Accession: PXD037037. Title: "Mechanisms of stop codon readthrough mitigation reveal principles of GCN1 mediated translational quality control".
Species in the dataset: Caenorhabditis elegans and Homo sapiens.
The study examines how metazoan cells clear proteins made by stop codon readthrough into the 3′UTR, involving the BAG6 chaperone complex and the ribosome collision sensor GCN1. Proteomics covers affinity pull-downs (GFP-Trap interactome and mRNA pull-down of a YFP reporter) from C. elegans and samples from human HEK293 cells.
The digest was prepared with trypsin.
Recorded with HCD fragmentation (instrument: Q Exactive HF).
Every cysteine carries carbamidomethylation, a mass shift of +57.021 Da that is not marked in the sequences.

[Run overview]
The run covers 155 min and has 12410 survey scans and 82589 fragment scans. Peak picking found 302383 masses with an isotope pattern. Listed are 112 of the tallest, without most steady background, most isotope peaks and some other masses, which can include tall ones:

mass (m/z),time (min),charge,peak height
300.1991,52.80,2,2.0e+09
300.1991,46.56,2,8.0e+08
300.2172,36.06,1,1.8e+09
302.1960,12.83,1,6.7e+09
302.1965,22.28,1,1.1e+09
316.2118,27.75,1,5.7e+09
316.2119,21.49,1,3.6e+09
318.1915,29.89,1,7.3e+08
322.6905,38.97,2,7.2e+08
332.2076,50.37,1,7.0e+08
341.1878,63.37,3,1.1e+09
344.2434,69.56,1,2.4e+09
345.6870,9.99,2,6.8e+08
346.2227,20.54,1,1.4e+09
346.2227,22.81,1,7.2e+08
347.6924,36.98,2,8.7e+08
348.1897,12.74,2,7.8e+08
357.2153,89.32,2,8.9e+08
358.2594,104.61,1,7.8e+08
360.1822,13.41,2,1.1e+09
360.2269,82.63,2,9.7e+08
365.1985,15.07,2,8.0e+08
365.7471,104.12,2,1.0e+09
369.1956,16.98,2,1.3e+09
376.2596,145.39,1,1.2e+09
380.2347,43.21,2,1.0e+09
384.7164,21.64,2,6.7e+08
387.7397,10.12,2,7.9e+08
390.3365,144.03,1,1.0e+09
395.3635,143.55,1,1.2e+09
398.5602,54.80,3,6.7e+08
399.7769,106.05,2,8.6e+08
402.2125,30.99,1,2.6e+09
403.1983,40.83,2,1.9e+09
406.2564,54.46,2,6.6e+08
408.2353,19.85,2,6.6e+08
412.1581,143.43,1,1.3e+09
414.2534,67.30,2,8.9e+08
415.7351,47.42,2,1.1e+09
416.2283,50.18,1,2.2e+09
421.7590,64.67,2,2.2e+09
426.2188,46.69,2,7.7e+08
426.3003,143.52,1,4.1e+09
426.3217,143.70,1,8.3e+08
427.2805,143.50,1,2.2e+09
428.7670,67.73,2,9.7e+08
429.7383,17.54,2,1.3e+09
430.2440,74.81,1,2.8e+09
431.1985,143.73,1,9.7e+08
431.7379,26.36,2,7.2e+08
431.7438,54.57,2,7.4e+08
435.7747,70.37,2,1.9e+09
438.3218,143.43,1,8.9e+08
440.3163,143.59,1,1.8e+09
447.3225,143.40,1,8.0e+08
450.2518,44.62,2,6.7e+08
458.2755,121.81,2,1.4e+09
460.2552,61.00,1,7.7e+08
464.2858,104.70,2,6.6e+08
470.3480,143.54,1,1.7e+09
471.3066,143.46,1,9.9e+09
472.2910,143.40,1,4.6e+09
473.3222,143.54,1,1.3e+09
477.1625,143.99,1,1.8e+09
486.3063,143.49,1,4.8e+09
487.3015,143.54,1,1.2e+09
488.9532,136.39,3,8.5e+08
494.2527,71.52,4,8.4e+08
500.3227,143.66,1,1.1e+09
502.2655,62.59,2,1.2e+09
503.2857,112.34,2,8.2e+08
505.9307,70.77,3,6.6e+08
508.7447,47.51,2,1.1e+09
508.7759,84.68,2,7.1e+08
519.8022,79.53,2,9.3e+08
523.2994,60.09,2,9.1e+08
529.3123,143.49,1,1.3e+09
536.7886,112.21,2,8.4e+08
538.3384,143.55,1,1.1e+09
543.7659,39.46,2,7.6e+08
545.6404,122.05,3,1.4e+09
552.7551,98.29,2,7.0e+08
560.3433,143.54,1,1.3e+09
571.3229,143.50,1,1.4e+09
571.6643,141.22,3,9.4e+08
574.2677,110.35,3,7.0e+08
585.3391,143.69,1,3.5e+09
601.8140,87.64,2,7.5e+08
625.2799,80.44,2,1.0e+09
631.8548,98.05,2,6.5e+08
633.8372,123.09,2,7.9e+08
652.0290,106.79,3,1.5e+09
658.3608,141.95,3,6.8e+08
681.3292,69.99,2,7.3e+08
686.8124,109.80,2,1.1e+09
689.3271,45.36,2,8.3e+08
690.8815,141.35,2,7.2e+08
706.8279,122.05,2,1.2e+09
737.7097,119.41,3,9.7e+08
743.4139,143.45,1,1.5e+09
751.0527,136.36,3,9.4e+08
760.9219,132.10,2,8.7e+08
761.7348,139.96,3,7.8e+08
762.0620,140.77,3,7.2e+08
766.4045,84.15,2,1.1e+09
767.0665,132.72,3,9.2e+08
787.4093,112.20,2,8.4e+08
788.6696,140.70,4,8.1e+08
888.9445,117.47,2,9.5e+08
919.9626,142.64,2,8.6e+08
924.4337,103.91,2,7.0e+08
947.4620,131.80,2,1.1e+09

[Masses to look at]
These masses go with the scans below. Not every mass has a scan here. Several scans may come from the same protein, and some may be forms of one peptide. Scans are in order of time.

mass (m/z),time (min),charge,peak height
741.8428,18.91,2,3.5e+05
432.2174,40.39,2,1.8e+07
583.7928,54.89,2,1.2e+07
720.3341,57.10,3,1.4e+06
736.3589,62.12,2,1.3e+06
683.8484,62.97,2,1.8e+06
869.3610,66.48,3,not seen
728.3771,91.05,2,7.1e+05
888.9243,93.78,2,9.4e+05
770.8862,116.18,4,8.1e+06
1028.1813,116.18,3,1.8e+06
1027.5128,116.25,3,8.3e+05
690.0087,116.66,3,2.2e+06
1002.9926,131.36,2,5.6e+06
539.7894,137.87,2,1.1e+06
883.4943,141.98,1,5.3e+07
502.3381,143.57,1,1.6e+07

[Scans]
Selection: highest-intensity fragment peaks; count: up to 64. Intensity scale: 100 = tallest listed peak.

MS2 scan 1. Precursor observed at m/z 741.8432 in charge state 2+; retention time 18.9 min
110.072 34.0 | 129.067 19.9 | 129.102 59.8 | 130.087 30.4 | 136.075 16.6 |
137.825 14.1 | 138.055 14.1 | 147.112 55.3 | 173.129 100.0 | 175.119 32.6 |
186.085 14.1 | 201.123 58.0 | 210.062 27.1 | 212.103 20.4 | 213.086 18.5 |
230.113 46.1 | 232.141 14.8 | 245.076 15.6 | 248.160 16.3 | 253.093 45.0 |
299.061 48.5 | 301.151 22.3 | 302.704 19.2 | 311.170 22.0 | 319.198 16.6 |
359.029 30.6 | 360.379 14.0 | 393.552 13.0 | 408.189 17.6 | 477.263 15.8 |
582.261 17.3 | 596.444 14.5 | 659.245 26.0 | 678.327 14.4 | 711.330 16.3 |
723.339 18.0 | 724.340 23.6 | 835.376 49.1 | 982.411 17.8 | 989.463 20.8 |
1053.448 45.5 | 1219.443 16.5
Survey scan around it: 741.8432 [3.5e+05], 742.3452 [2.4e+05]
Ion assignments: 173.129 a2, 129.102 y1-H2O, 201.123 b2, 147.112 y1, 835.376 y8, 1053.448 y10, 130.087 y1-NH3, 301.151 int. TQA, 982.411 y9, 319.198 y3, 248.160 y2
Sequence: TVTQAM[Oxidation]GDSEQATK
Estimated confidence: probable, 95%

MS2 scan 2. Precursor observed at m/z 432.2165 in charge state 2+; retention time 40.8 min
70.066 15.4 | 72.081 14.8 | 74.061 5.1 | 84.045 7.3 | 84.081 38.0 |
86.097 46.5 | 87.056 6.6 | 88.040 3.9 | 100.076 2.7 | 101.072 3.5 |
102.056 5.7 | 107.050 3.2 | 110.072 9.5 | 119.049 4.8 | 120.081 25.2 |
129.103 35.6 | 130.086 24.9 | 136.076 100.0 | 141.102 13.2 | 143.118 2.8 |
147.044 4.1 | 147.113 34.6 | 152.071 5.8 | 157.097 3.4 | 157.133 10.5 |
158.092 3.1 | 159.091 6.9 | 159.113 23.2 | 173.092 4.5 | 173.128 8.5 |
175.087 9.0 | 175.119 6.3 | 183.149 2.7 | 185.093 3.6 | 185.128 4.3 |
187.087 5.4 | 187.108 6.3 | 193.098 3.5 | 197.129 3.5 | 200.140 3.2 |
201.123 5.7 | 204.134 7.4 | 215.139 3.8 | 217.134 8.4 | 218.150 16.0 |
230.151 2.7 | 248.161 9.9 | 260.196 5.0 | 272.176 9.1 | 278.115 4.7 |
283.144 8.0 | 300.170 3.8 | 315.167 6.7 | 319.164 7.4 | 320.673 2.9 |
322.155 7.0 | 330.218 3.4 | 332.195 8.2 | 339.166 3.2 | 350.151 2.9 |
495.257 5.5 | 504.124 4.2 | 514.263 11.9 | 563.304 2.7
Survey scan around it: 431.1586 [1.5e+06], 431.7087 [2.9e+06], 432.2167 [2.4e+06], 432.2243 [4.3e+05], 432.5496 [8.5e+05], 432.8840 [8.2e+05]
Ion assignments: no ion series assigned
Sequence: no peptide assigned

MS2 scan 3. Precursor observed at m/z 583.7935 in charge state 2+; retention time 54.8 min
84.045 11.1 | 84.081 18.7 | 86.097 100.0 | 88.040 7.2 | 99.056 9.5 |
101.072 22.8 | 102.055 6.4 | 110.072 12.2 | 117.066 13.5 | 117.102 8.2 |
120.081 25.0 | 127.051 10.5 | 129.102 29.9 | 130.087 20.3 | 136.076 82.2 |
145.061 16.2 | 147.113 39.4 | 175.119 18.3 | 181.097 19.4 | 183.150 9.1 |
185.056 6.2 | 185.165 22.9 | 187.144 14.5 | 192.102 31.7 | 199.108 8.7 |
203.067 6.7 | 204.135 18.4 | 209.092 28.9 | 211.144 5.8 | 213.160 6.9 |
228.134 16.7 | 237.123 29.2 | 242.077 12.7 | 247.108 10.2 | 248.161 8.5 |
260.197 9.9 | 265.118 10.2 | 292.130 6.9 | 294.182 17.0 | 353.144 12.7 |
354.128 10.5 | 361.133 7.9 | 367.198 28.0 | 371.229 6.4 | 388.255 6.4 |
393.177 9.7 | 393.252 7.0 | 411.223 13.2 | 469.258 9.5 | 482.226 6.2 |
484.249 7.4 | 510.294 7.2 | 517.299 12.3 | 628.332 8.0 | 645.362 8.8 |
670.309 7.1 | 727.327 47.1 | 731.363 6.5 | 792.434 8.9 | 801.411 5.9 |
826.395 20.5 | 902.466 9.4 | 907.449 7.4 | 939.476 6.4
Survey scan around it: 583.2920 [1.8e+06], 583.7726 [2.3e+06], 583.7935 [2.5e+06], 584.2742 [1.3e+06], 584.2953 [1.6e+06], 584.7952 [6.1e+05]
Ion assignments: 136.076 Imm-Y, 147.113 y1, 129.102 y1-H2O, 237.123 a2, 101.072 Imm-Q, 130.087 y1-NH3, 84.081 Imm-K-NH3, 411.223 y3, 84.045 Imm-Q-NH3, 247.108 b2-H2O, 265.118 b2, 393.177 int. TYQ, 902.466 y7, 248.161 y2, 510.294 y4, 801.411 y6
Sequence: YTTYQVYTK
Estimated confidence: probable, 95%
Probably mixed in: EPIVGSTDYGK [z=2] - 204.135 y2, 367.198 y3, 482.226 y4, 670.309 y6, 727.327 y7, 826.395 y8, 939.476 y9

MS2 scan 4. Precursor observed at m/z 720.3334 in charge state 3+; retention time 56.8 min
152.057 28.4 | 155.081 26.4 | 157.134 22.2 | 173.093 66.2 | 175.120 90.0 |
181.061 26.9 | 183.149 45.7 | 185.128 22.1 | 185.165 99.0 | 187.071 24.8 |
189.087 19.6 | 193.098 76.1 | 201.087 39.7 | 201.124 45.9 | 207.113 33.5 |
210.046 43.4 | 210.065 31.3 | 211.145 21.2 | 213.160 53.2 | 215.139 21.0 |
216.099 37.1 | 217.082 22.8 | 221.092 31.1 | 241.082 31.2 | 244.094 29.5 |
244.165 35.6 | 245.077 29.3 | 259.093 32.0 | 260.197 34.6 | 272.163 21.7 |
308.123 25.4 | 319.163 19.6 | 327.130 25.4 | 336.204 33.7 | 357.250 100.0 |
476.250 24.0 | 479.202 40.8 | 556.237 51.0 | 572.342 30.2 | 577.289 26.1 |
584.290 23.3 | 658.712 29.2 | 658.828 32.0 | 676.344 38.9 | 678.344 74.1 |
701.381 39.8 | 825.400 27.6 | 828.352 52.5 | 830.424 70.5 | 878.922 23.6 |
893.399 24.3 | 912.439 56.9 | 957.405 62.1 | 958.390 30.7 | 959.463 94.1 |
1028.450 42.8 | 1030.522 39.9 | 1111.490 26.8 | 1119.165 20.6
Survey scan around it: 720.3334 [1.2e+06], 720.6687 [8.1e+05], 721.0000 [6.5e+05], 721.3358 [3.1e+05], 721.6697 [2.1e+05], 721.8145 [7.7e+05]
Ion assignments: 357.250 y3, 959.463 y8, 830.424 y7, 957.405 b8, 828.352 b7, 556.237 b10-H2O^2+, 1028.450 b9, 479.202 b8^2+, 1030.522 y9, 701.381 y6, 260.197 y2, 336.204 b3, 572.342 y5, 1111.490 b10-H2O, 893.399 b8-CH4SO
Sequence: VVHM[Oxidation]ETDEATAEEETNPIK
Estimated confidence: secure, 99%

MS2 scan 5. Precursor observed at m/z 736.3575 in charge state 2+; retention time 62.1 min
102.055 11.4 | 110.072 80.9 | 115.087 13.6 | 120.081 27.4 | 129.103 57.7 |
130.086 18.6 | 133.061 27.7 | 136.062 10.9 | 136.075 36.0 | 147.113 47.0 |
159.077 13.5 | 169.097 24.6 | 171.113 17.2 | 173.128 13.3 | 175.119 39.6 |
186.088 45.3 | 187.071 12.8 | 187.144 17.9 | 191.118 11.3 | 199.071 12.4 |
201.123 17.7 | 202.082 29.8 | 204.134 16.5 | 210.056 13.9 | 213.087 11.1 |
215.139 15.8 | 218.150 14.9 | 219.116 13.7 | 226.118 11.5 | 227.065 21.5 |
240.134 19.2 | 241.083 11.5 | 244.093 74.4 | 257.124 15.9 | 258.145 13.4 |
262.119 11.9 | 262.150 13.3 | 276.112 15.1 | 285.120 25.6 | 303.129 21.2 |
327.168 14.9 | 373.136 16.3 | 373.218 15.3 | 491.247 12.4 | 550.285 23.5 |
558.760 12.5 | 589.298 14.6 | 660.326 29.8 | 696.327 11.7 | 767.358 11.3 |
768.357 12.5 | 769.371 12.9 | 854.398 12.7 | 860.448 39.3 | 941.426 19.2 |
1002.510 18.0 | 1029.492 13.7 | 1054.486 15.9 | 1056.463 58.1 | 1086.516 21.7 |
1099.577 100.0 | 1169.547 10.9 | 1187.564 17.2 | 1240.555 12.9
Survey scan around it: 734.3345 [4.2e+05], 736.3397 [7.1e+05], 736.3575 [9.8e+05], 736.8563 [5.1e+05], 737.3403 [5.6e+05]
Ion assignments: 1099.577 y11, 244.093 b2, 175.119 y1, 860.448 y8, 660.326 y6, 550.285 y11^2+, 227.065 b2-NH3, 240.134 int. PAA, 1002.510 y10, 373.136 b3, 373.218 y3, 327.168 int. PAAS, 589.298 y5, 102.055 Imm-E
Sequence: DQEPAASLASEPTR
Estimated confidence: secure, 99%
Probably mixed in: SNTIDSSASFAESR [z=2] - 202.082 b2, 262.150 y2, 303.129 b3, 696.327 y6, 854.398 y8, 1056.463 y10, 1169.547 y11

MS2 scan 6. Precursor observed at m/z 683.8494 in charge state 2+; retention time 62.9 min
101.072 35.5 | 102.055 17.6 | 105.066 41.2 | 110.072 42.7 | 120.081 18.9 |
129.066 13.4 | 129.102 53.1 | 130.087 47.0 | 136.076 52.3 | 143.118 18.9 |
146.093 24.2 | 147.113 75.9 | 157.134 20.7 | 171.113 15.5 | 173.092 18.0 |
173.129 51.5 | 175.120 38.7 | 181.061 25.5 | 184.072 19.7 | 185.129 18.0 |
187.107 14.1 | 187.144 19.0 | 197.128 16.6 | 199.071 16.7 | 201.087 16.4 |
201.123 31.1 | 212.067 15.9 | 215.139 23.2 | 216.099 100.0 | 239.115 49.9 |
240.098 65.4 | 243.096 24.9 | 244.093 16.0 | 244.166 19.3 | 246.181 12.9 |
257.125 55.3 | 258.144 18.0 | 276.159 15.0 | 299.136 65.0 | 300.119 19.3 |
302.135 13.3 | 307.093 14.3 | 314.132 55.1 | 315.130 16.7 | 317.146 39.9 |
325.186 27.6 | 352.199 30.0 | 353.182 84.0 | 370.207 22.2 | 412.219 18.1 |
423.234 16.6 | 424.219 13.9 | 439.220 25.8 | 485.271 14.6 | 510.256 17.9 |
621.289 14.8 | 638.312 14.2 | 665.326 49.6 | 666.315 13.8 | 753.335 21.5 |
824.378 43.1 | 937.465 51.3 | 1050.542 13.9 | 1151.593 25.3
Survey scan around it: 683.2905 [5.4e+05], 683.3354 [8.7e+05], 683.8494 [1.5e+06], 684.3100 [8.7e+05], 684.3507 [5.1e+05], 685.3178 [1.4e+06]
Ion assignments: 216.099 b2, 147.113 y1, 299.136 b3-H2O, 129.102 y1-H2O, 136.076 Imm-Y, 937.465 y8, 130.087 y1-NH3, 824.378 y7, 317.146 b3, 101.072 Imm-Q, 439.220 y3, 1151.593 y10, 753.335 y6, 300.119 b3-NH3, 412.219 b4-H2O, 258.144 y2-H2O, 510.256 y4, 102.055 Imm-E, 199.071 b2-NH3, 315.130 int. ADQ, 276.159 y2, 621.289 y5-NH3, 638.312 y5, 1050.542 y9
Sequence: SQTIIADQAYEK
Estimated confidence: secure, 99%

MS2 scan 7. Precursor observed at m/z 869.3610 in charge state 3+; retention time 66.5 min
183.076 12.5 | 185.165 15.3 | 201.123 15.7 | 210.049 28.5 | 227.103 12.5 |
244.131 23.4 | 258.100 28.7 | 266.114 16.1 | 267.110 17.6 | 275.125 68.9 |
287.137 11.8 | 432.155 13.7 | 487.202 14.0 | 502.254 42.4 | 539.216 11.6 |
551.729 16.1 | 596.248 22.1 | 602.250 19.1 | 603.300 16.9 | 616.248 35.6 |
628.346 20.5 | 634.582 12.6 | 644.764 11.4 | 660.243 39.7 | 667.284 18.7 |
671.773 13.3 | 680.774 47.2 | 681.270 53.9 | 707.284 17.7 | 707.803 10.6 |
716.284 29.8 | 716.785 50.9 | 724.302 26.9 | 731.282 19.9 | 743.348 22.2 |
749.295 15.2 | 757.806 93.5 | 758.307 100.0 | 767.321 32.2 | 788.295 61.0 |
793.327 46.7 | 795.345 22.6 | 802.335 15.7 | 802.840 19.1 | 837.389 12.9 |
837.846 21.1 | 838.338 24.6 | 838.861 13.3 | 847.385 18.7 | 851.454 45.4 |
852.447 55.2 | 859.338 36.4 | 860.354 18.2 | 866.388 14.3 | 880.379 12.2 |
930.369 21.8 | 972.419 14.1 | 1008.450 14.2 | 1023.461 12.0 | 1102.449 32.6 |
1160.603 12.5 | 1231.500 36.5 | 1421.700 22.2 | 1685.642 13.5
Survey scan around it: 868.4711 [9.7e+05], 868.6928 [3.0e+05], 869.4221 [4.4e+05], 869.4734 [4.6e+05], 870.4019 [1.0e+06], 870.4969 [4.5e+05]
Ion assignments: 758.307 b13-H2O^2+ isotope, 757.806 b13-H2O^2+, 275.125 b2, 788.295 y8, 681.270 b11^2+ isotope, 716.785 b12^2+ isotope, 680.774 b11^2+, 793.327 b14-H2O^2+, 660.243 y6, 1231.500 b10, 859.338 y9, 616.248 b10^2+, 1102.449 b9, 716.284 b12^2+, 724.302 y8-CH4SO, 244.131 int. ATA, 795.345 y9-CH4SO, 743.348 b6, 930.369 y10, 837.846 b15^2+, 731.282 y7, 802.840 b14^2+ isotope, 667.284 y7-CH4SO, 707.284 b12-H2O^2+, 267.110 y2-H2O, 551.729 b9^2+, 802.335 b14^2+, 1008.450 y12-CH4SO, 487.202 b8^2+, 432.155 y3, 671.773 b11-H2O^2+, 227.103 int. PE
Sequence: HHPELEDDEEEATAAAAGAGGNM[Oxidation]EH via the M+2 peak
Estimated confidence: secure, 99%

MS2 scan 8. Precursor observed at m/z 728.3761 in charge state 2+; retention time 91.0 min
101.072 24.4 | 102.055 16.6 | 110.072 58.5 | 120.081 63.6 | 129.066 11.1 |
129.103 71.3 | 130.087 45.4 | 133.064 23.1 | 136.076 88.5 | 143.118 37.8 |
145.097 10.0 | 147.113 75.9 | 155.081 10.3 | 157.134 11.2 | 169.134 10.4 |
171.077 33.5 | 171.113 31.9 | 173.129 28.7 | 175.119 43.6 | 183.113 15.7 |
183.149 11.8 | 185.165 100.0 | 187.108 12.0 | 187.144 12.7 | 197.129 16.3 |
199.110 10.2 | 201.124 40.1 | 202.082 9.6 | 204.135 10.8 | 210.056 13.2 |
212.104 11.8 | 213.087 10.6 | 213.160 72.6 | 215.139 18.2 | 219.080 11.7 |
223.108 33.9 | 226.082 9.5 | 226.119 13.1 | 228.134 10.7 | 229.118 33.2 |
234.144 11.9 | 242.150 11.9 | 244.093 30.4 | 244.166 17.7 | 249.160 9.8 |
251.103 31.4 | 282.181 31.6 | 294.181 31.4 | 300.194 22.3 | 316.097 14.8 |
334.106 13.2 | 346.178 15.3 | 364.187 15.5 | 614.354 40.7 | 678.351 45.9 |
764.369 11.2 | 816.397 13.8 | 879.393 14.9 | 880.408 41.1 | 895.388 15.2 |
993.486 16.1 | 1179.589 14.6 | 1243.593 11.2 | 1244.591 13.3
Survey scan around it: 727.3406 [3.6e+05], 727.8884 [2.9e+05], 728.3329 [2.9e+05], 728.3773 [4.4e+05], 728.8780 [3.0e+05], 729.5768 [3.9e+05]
Ion assignments: 185.165 a2, 136.076 Imm-Y, 147.113 y1, 213.160 b2, 129.103 y1-H2O, 678.351 y6, 130.087 y1-NH3, 880.408 y8, 614.354 y6-CH4SO, 282.181 b3-H2O, 300.194 b3, 993.486 y9, 364.187 int. LSY, 346.178 int. LSY-H2O, 1179.589 y11-CH4SO, 1244.591 y11 isotope, 234.144 y2, 1243.593 y11
Sequence: VLSYISDPTM[Oxidation]VSK
Estimated confidence: secure, 99%

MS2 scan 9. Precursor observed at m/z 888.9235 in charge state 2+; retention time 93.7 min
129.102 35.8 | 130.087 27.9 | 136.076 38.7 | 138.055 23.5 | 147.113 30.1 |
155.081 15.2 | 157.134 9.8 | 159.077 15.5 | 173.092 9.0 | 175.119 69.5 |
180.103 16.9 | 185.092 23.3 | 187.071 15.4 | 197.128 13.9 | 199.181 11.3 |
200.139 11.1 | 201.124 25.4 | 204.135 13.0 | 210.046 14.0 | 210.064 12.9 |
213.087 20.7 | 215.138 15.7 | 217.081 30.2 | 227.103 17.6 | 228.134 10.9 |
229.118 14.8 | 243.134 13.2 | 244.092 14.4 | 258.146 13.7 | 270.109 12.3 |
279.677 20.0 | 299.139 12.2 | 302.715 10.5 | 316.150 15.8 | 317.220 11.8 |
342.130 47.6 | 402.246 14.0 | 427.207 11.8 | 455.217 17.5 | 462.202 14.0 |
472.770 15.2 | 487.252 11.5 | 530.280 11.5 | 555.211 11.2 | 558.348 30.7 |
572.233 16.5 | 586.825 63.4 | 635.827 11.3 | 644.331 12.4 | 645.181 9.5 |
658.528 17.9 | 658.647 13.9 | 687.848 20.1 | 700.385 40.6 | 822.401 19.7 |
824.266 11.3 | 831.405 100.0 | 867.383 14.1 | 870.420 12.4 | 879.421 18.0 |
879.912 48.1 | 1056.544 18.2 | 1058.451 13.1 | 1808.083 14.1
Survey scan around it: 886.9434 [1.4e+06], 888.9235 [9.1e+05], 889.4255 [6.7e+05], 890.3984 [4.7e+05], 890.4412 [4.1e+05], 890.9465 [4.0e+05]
Ion assignments: no ion series assigned
Sequence: no peptide assigned

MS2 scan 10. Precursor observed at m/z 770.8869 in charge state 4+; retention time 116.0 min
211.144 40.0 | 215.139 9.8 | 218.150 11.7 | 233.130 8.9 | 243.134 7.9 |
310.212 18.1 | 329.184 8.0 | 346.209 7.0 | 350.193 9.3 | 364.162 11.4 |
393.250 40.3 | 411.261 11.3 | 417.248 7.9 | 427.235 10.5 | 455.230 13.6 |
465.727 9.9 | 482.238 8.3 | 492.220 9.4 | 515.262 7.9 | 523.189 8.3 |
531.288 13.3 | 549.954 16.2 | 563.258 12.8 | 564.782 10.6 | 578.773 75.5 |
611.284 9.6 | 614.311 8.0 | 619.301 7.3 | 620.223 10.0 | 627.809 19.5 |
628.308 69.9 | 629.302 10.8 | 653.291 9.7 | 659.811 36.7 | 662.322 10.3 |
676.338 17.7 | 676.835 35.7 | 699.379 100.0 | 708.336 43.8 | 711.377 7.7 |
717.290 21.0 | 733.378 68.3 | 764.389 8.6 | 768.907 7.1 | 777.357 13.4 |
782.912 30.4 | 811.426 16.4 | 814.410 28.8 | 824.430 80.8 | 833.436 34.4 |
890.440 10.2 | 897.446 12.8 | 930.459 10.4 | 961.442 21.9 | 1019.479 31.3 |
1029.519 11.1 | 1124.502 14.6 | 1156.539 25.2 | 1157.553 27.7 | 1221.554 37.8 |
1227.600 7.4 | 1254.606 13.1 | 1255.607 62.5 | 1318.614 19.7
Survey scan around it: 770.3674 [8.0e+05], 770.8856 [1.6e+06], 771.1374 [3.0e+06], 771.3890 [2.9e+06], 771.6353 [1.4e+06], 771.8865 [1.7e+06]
Ion assignments: 699.379 y7, 824.430 b15-H2O^2+, 578.773 b10^2+, 628.308 b11^2+, 733.378 b13^2+, 1255.607 b11, 708.336 y13^2+, 211.144 int. PI, 1221.554 y11, 659.811 y12^2+, 676.835 b12^2+, 833.436 b15^2+, 1019.479 b9, 782.912 b14^2+, 814.410 y8, 1157.553 y11-CH4SO, 1156.539 b10, 961.442 y9, 717.290 int. PPPYM[Oxidation]D, 1318.614 y12, 627.809 y12-CH4SO^2+, 310.212 int. VPI, 676.338 y13-CH4SO^2+, 1124.502 y10, 455.230 int. PPPY, 777.357 b7, 531.288 y5, 1254.606 y12-CH4SO, 897.446 y9-CH4SO, 563.258 b5, 218.150 y2, 364.162 b3, 411.261 int. PIVT, 662.322 b6, 890.440 b8, 215.139 int. IE-CO, 611.284 y11^2+, 492.220 b4, 350.193 y7^2+, 482.238 int. PANAQ, 523.189 int. PYM[Oxidation]D, 329.184 y3-NH3, 243.134 int. IE, 417.248 y4, 619.301 b11-H2O^2+, 346.209 y3
Sequence: PEHQAVDIEHVPIVTPPPYM[Oxidation]DPANAQAK
Estimated confidence: secure, 99%

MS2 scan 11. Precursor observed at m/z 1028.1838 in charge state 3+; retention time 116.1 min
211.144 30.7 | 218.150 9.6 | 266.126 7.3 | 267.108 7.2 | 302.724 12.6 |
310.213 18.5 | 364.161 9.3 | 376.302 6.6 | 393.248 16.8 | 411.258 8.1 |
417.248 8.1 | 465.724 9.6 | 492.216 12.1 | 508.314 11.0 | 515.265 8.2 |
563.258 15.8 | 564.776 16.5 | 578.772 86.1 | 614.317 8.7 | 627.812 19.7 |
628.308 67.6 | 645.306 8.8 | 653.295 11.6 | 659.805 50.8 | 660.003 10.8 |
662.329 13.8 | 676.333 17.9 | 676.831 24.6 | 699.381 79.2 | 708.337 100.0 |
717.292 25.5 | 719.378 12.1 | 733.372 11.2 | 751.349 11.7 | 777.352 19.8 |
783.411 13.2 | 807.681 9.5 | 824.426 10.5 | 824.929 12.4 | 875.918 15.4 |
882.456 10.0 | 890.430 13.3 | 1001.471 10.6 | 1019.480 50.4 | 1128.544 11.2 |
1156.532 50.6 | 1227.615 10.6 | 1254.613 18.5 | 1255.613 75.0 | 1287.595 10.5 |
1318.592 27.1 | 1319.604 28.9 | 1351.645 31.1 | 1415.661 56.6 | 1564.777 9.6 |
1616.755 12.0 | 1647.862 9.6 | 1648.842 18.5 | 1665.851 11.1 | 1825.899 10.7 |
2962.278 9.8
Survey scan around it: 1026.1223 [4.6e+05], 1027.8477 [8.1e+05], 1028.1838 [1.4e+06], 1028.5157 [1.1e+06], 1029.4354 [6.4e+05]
Ion assignments: 708.337 y13^2+, 578.772 b10^2+, 699.381 y7, 1255.613 b11, 628.308 b11^2+, 1415.661 y13, 659.805 y12^2+, 1156.532 b10, 1019.480 b9, 211.144 int. PI, 1319.604 y12 isotope, 1318.592 y12, 717.292 int. PPPYM[Oxidation]D, 676.831 b12^2+, 777.352 b7, 627.812 y12-CH4SO^2+, 1254.613 y12-CH4SO, 1648.842 b15-NH3, 310.213 int. VPI, 676.333 y13-CH4SO^2+, 563.258 b5, 662.329 b6, 890.430 b8, 824.929 b15-NH3^2+, 492.216 b4, 733.372 b13^2+, 1128.544 a10, 1665.851 b15, 508.314 int. PIVTP, 1825.899 y17, 1001.471 b9-H2O, 1227.615 a11, 824.426 b15-H2O^2+, 1647.862 b15-H2O, 218.150 y2, 364.161 b3, 645.306 b6-NH3, 411.258 int. PIVT, 417.248 y4, 266.126 int. HQ, 267.108 int. EH
Sequence: PEHQAVDIEHVPIVTPPPYM[Oxidation]DPANAQAK via the M+2 peak
Estimated confidence: probable, 85%
Next best: PEHQAVDIEHVPIVTPPP[Oxidation]YMDPANAQAK via the M+2 peak [outside chance, 5%]; PEHQAVDIEHVPIVTPP[Oxidation]PYMDPANAQAK via the M+2 peak [outside chance, 5%]
Localization is not certain.

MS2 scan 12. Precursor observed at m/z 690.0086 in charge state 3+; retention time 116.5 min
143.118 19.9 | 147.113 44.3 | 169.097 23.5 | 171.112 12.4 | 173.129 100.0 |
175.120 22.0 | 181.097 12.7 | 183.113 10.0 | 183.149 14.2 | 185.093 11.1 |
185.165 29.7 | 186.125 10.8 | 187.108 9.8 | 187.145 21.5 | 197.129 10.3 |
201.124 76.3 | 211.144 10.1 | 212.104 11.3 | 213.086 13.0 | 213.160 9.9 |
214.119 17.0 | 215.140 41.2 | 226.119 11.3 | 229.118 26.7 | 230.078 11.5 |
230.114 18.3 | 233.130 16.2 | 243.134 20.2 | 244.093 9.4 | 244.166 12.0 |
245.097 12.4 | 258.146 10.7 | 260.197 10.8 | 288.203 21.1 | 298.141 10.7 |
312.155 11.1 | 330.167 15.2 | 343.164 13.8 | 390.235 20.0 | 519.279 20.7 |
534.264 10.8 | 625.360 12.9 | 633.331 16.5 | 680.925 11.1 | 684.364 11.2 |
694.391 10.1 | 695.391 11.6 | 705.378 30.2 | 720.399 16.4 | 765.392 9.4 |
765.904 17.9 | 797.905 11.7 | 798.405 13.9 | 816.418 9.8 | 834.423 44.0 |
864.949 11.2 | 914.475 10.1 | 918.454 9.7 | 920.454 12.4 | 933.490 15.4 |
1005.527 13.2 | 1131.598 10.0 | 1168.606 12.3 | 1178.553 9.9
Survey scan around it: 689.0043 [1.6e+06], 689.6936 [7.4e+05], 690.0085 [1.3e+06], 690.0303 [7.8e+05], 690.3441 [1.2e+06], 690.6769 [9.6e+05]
Ion assignments: 173.129 a2, 201.124 b2, 147.113 y1, 834.423 y8, 705.378 y7, 519.279 y5, 390.235 y4, 933.490 y9, 330.167 int. VET, 312.155 int. VET-H2O, 183.113 b2-H2O, 816.418 y8-H2O, 187.108 y4-NH3^2+
Sequence: TVVETFTQNDVESVEGSVK
Estimated confidence: probable, 85%

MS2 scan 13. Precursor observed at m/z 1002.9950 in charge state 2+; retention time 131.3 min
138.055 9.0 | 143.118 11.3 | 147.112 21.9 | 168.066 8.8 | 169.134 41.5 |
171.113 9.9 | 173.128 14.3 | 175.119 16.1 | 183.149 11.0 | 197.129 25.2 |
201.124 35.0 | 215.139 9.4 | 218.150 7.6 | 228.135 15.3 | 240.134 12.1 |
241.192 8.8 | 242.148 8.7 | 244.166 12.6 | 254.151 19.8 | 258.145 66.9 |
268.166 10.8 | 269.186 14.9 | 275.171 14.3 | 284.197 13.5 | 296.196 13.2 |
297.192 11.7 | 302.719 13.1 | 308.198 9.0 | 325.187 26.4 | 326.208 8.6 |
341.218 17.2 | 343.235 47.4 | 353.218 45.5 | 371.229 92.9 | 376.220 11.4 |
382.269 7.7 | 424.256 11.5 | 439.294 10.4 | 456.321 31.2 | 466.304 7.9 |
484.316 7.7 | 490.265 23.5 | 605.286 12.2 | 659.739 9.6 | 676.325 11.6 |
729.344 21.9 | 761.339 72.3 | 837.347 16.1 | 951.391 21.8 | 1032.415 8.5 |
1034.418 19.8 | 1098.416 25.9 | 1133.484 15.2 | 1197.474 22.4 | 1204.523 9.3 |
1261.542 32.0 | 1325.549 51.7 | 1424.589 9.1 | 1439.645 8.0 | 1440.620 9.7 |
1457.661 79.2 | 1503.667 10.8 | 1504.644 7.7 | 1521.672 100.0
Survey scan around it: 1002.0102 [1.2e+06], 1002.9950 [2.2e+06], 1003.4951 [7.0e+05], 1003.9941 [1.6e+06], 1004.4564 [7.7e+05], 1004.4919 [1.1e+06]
Ion assignments: no ion series assigned
Sequence: no confident match

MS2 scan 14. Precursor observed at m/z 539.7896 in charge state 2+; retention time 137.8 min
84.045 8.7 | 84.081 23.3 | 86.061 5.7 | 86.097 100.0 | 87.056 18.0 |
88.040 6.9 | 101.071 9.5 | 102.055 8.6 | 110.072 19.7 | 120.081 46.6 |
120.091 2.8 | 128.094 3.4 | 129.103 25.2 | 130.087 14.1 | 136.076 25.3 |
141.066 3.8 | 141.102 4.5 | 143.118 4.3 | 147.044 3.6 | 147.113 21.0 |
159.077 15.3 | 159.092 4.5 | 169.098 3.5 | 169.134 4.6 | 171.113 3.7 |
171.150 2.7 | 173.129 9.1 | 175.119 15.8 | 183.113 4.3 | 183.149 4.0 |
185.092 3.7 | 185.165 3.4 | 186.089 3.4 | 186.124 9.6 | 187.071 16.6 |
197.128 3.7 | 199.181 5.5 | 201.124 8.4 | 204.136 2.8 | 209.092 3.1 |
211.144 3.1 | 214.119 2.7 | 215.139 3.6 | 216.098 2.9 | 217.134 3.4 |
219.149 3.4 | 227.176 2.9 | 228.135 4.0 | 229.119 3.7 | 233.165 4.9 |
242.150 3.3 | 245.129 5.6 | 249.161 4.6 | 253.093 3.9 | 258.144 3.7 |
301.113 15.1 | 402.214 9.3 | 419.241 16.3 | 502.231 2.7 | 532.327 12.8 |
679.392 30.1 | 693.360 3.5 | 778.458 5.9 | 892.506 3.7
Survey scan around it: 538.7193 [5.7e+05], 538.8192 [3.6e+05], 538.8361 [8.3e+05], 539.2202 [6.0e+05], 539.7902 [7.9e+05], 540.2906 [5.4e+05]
Ion assignments: 86.097 Imm-L/I, 120.081 Imm-F, 679.392 y5, 87.056 Imm-N, 187.071 b2, 419.241 y3, 175.119 y1, 159.077 a2, 301.113 b3, 532.327 y4, 186.124 int. NV-CO, 402.214 y3-NH3, 88.040 a1, 778.458 y6, 245.129 int. PF, 183.149 int. LP-CO, 892.506 y7, 217.134 int. PF-CO, 186.089 int. AN, 211.144 int. LP, 214.119 int. NV
Sequence: DANVFLPFR
Estimated confidence: secure, 99%

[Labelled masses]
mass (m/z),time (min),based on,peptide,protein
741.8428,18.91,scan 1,TVTQAM[Oxidation]GDSEQATK,citk-1
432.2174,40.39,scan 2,not assigned,-
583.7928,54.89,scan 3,YTTYQVYTK,"Serpentine Receptor, class T (Q9GYI7)"
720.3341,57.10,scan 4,VVHM[Oxidation]ETDEATAEEETNPIK,E2F-associated phosphoprotein (Q09395)
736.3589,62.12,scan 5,DQEPAASLASEPTR,pis-1
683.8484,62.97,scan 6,SQTIIADQAYEK,pis-1
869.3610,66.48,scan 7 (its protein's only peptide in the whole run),HHPELEDDEEEATAAAAGAGGNM[Oxidation]EH via the M+2 peak,szy-2 (rests on one peptide)
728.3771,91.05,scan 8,VLSYISDPTM[Oxidation]VSK,ari-1.3
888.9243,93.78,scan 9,not assigned,-
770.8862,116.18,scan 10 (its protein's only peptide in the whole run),PEHQAVDIEHVPIVTPPPYM[Oxidation]DPANAQAK,LITAF domain-containing protein (F5GUG4) (rests on one peptide)
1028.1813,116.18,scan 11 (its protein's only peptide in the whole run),PEHQAVDIEHVPIVTPPPYM[Oxidation]DPANAQAK via the M+2 peak (site uncertain),LITAF domain-containing protein (F5GUG4) (rests on one peptide)
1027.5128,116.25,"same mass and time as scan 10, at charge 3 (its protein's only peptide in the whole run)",PEHQAVDIEHVPIVTPPPYM[Oxidation]DPANAQAK,LITAF domain-containing protein (F5GUG4) (rests on one peptide)
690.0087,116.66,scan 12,TVVETFTQNDVESVEGSVK,E2F-associated phosphoprotein (Q09395)
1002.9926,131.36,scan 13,not assigned,-
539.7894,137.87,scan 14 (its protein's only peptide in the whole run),DANVFLPFR,FMRF-Like Peptide (O62210) (rests on one peptide)
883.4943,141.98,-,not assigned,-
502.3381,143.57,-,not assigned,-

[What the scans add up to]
- Scans 4 and 12: 2 peptides of E2F-associated phosphoprotein (CELE_F48E8.2, Q09395). These scans cover residues 239-257 and 295-313 of its 467 residues.
- Scans 5 and 6: 2 peptides of PAX-interacting protein 1 (pis-1, Q9U370). These scans cover residues 747-758 and 1054-1067 of its 1076 residues.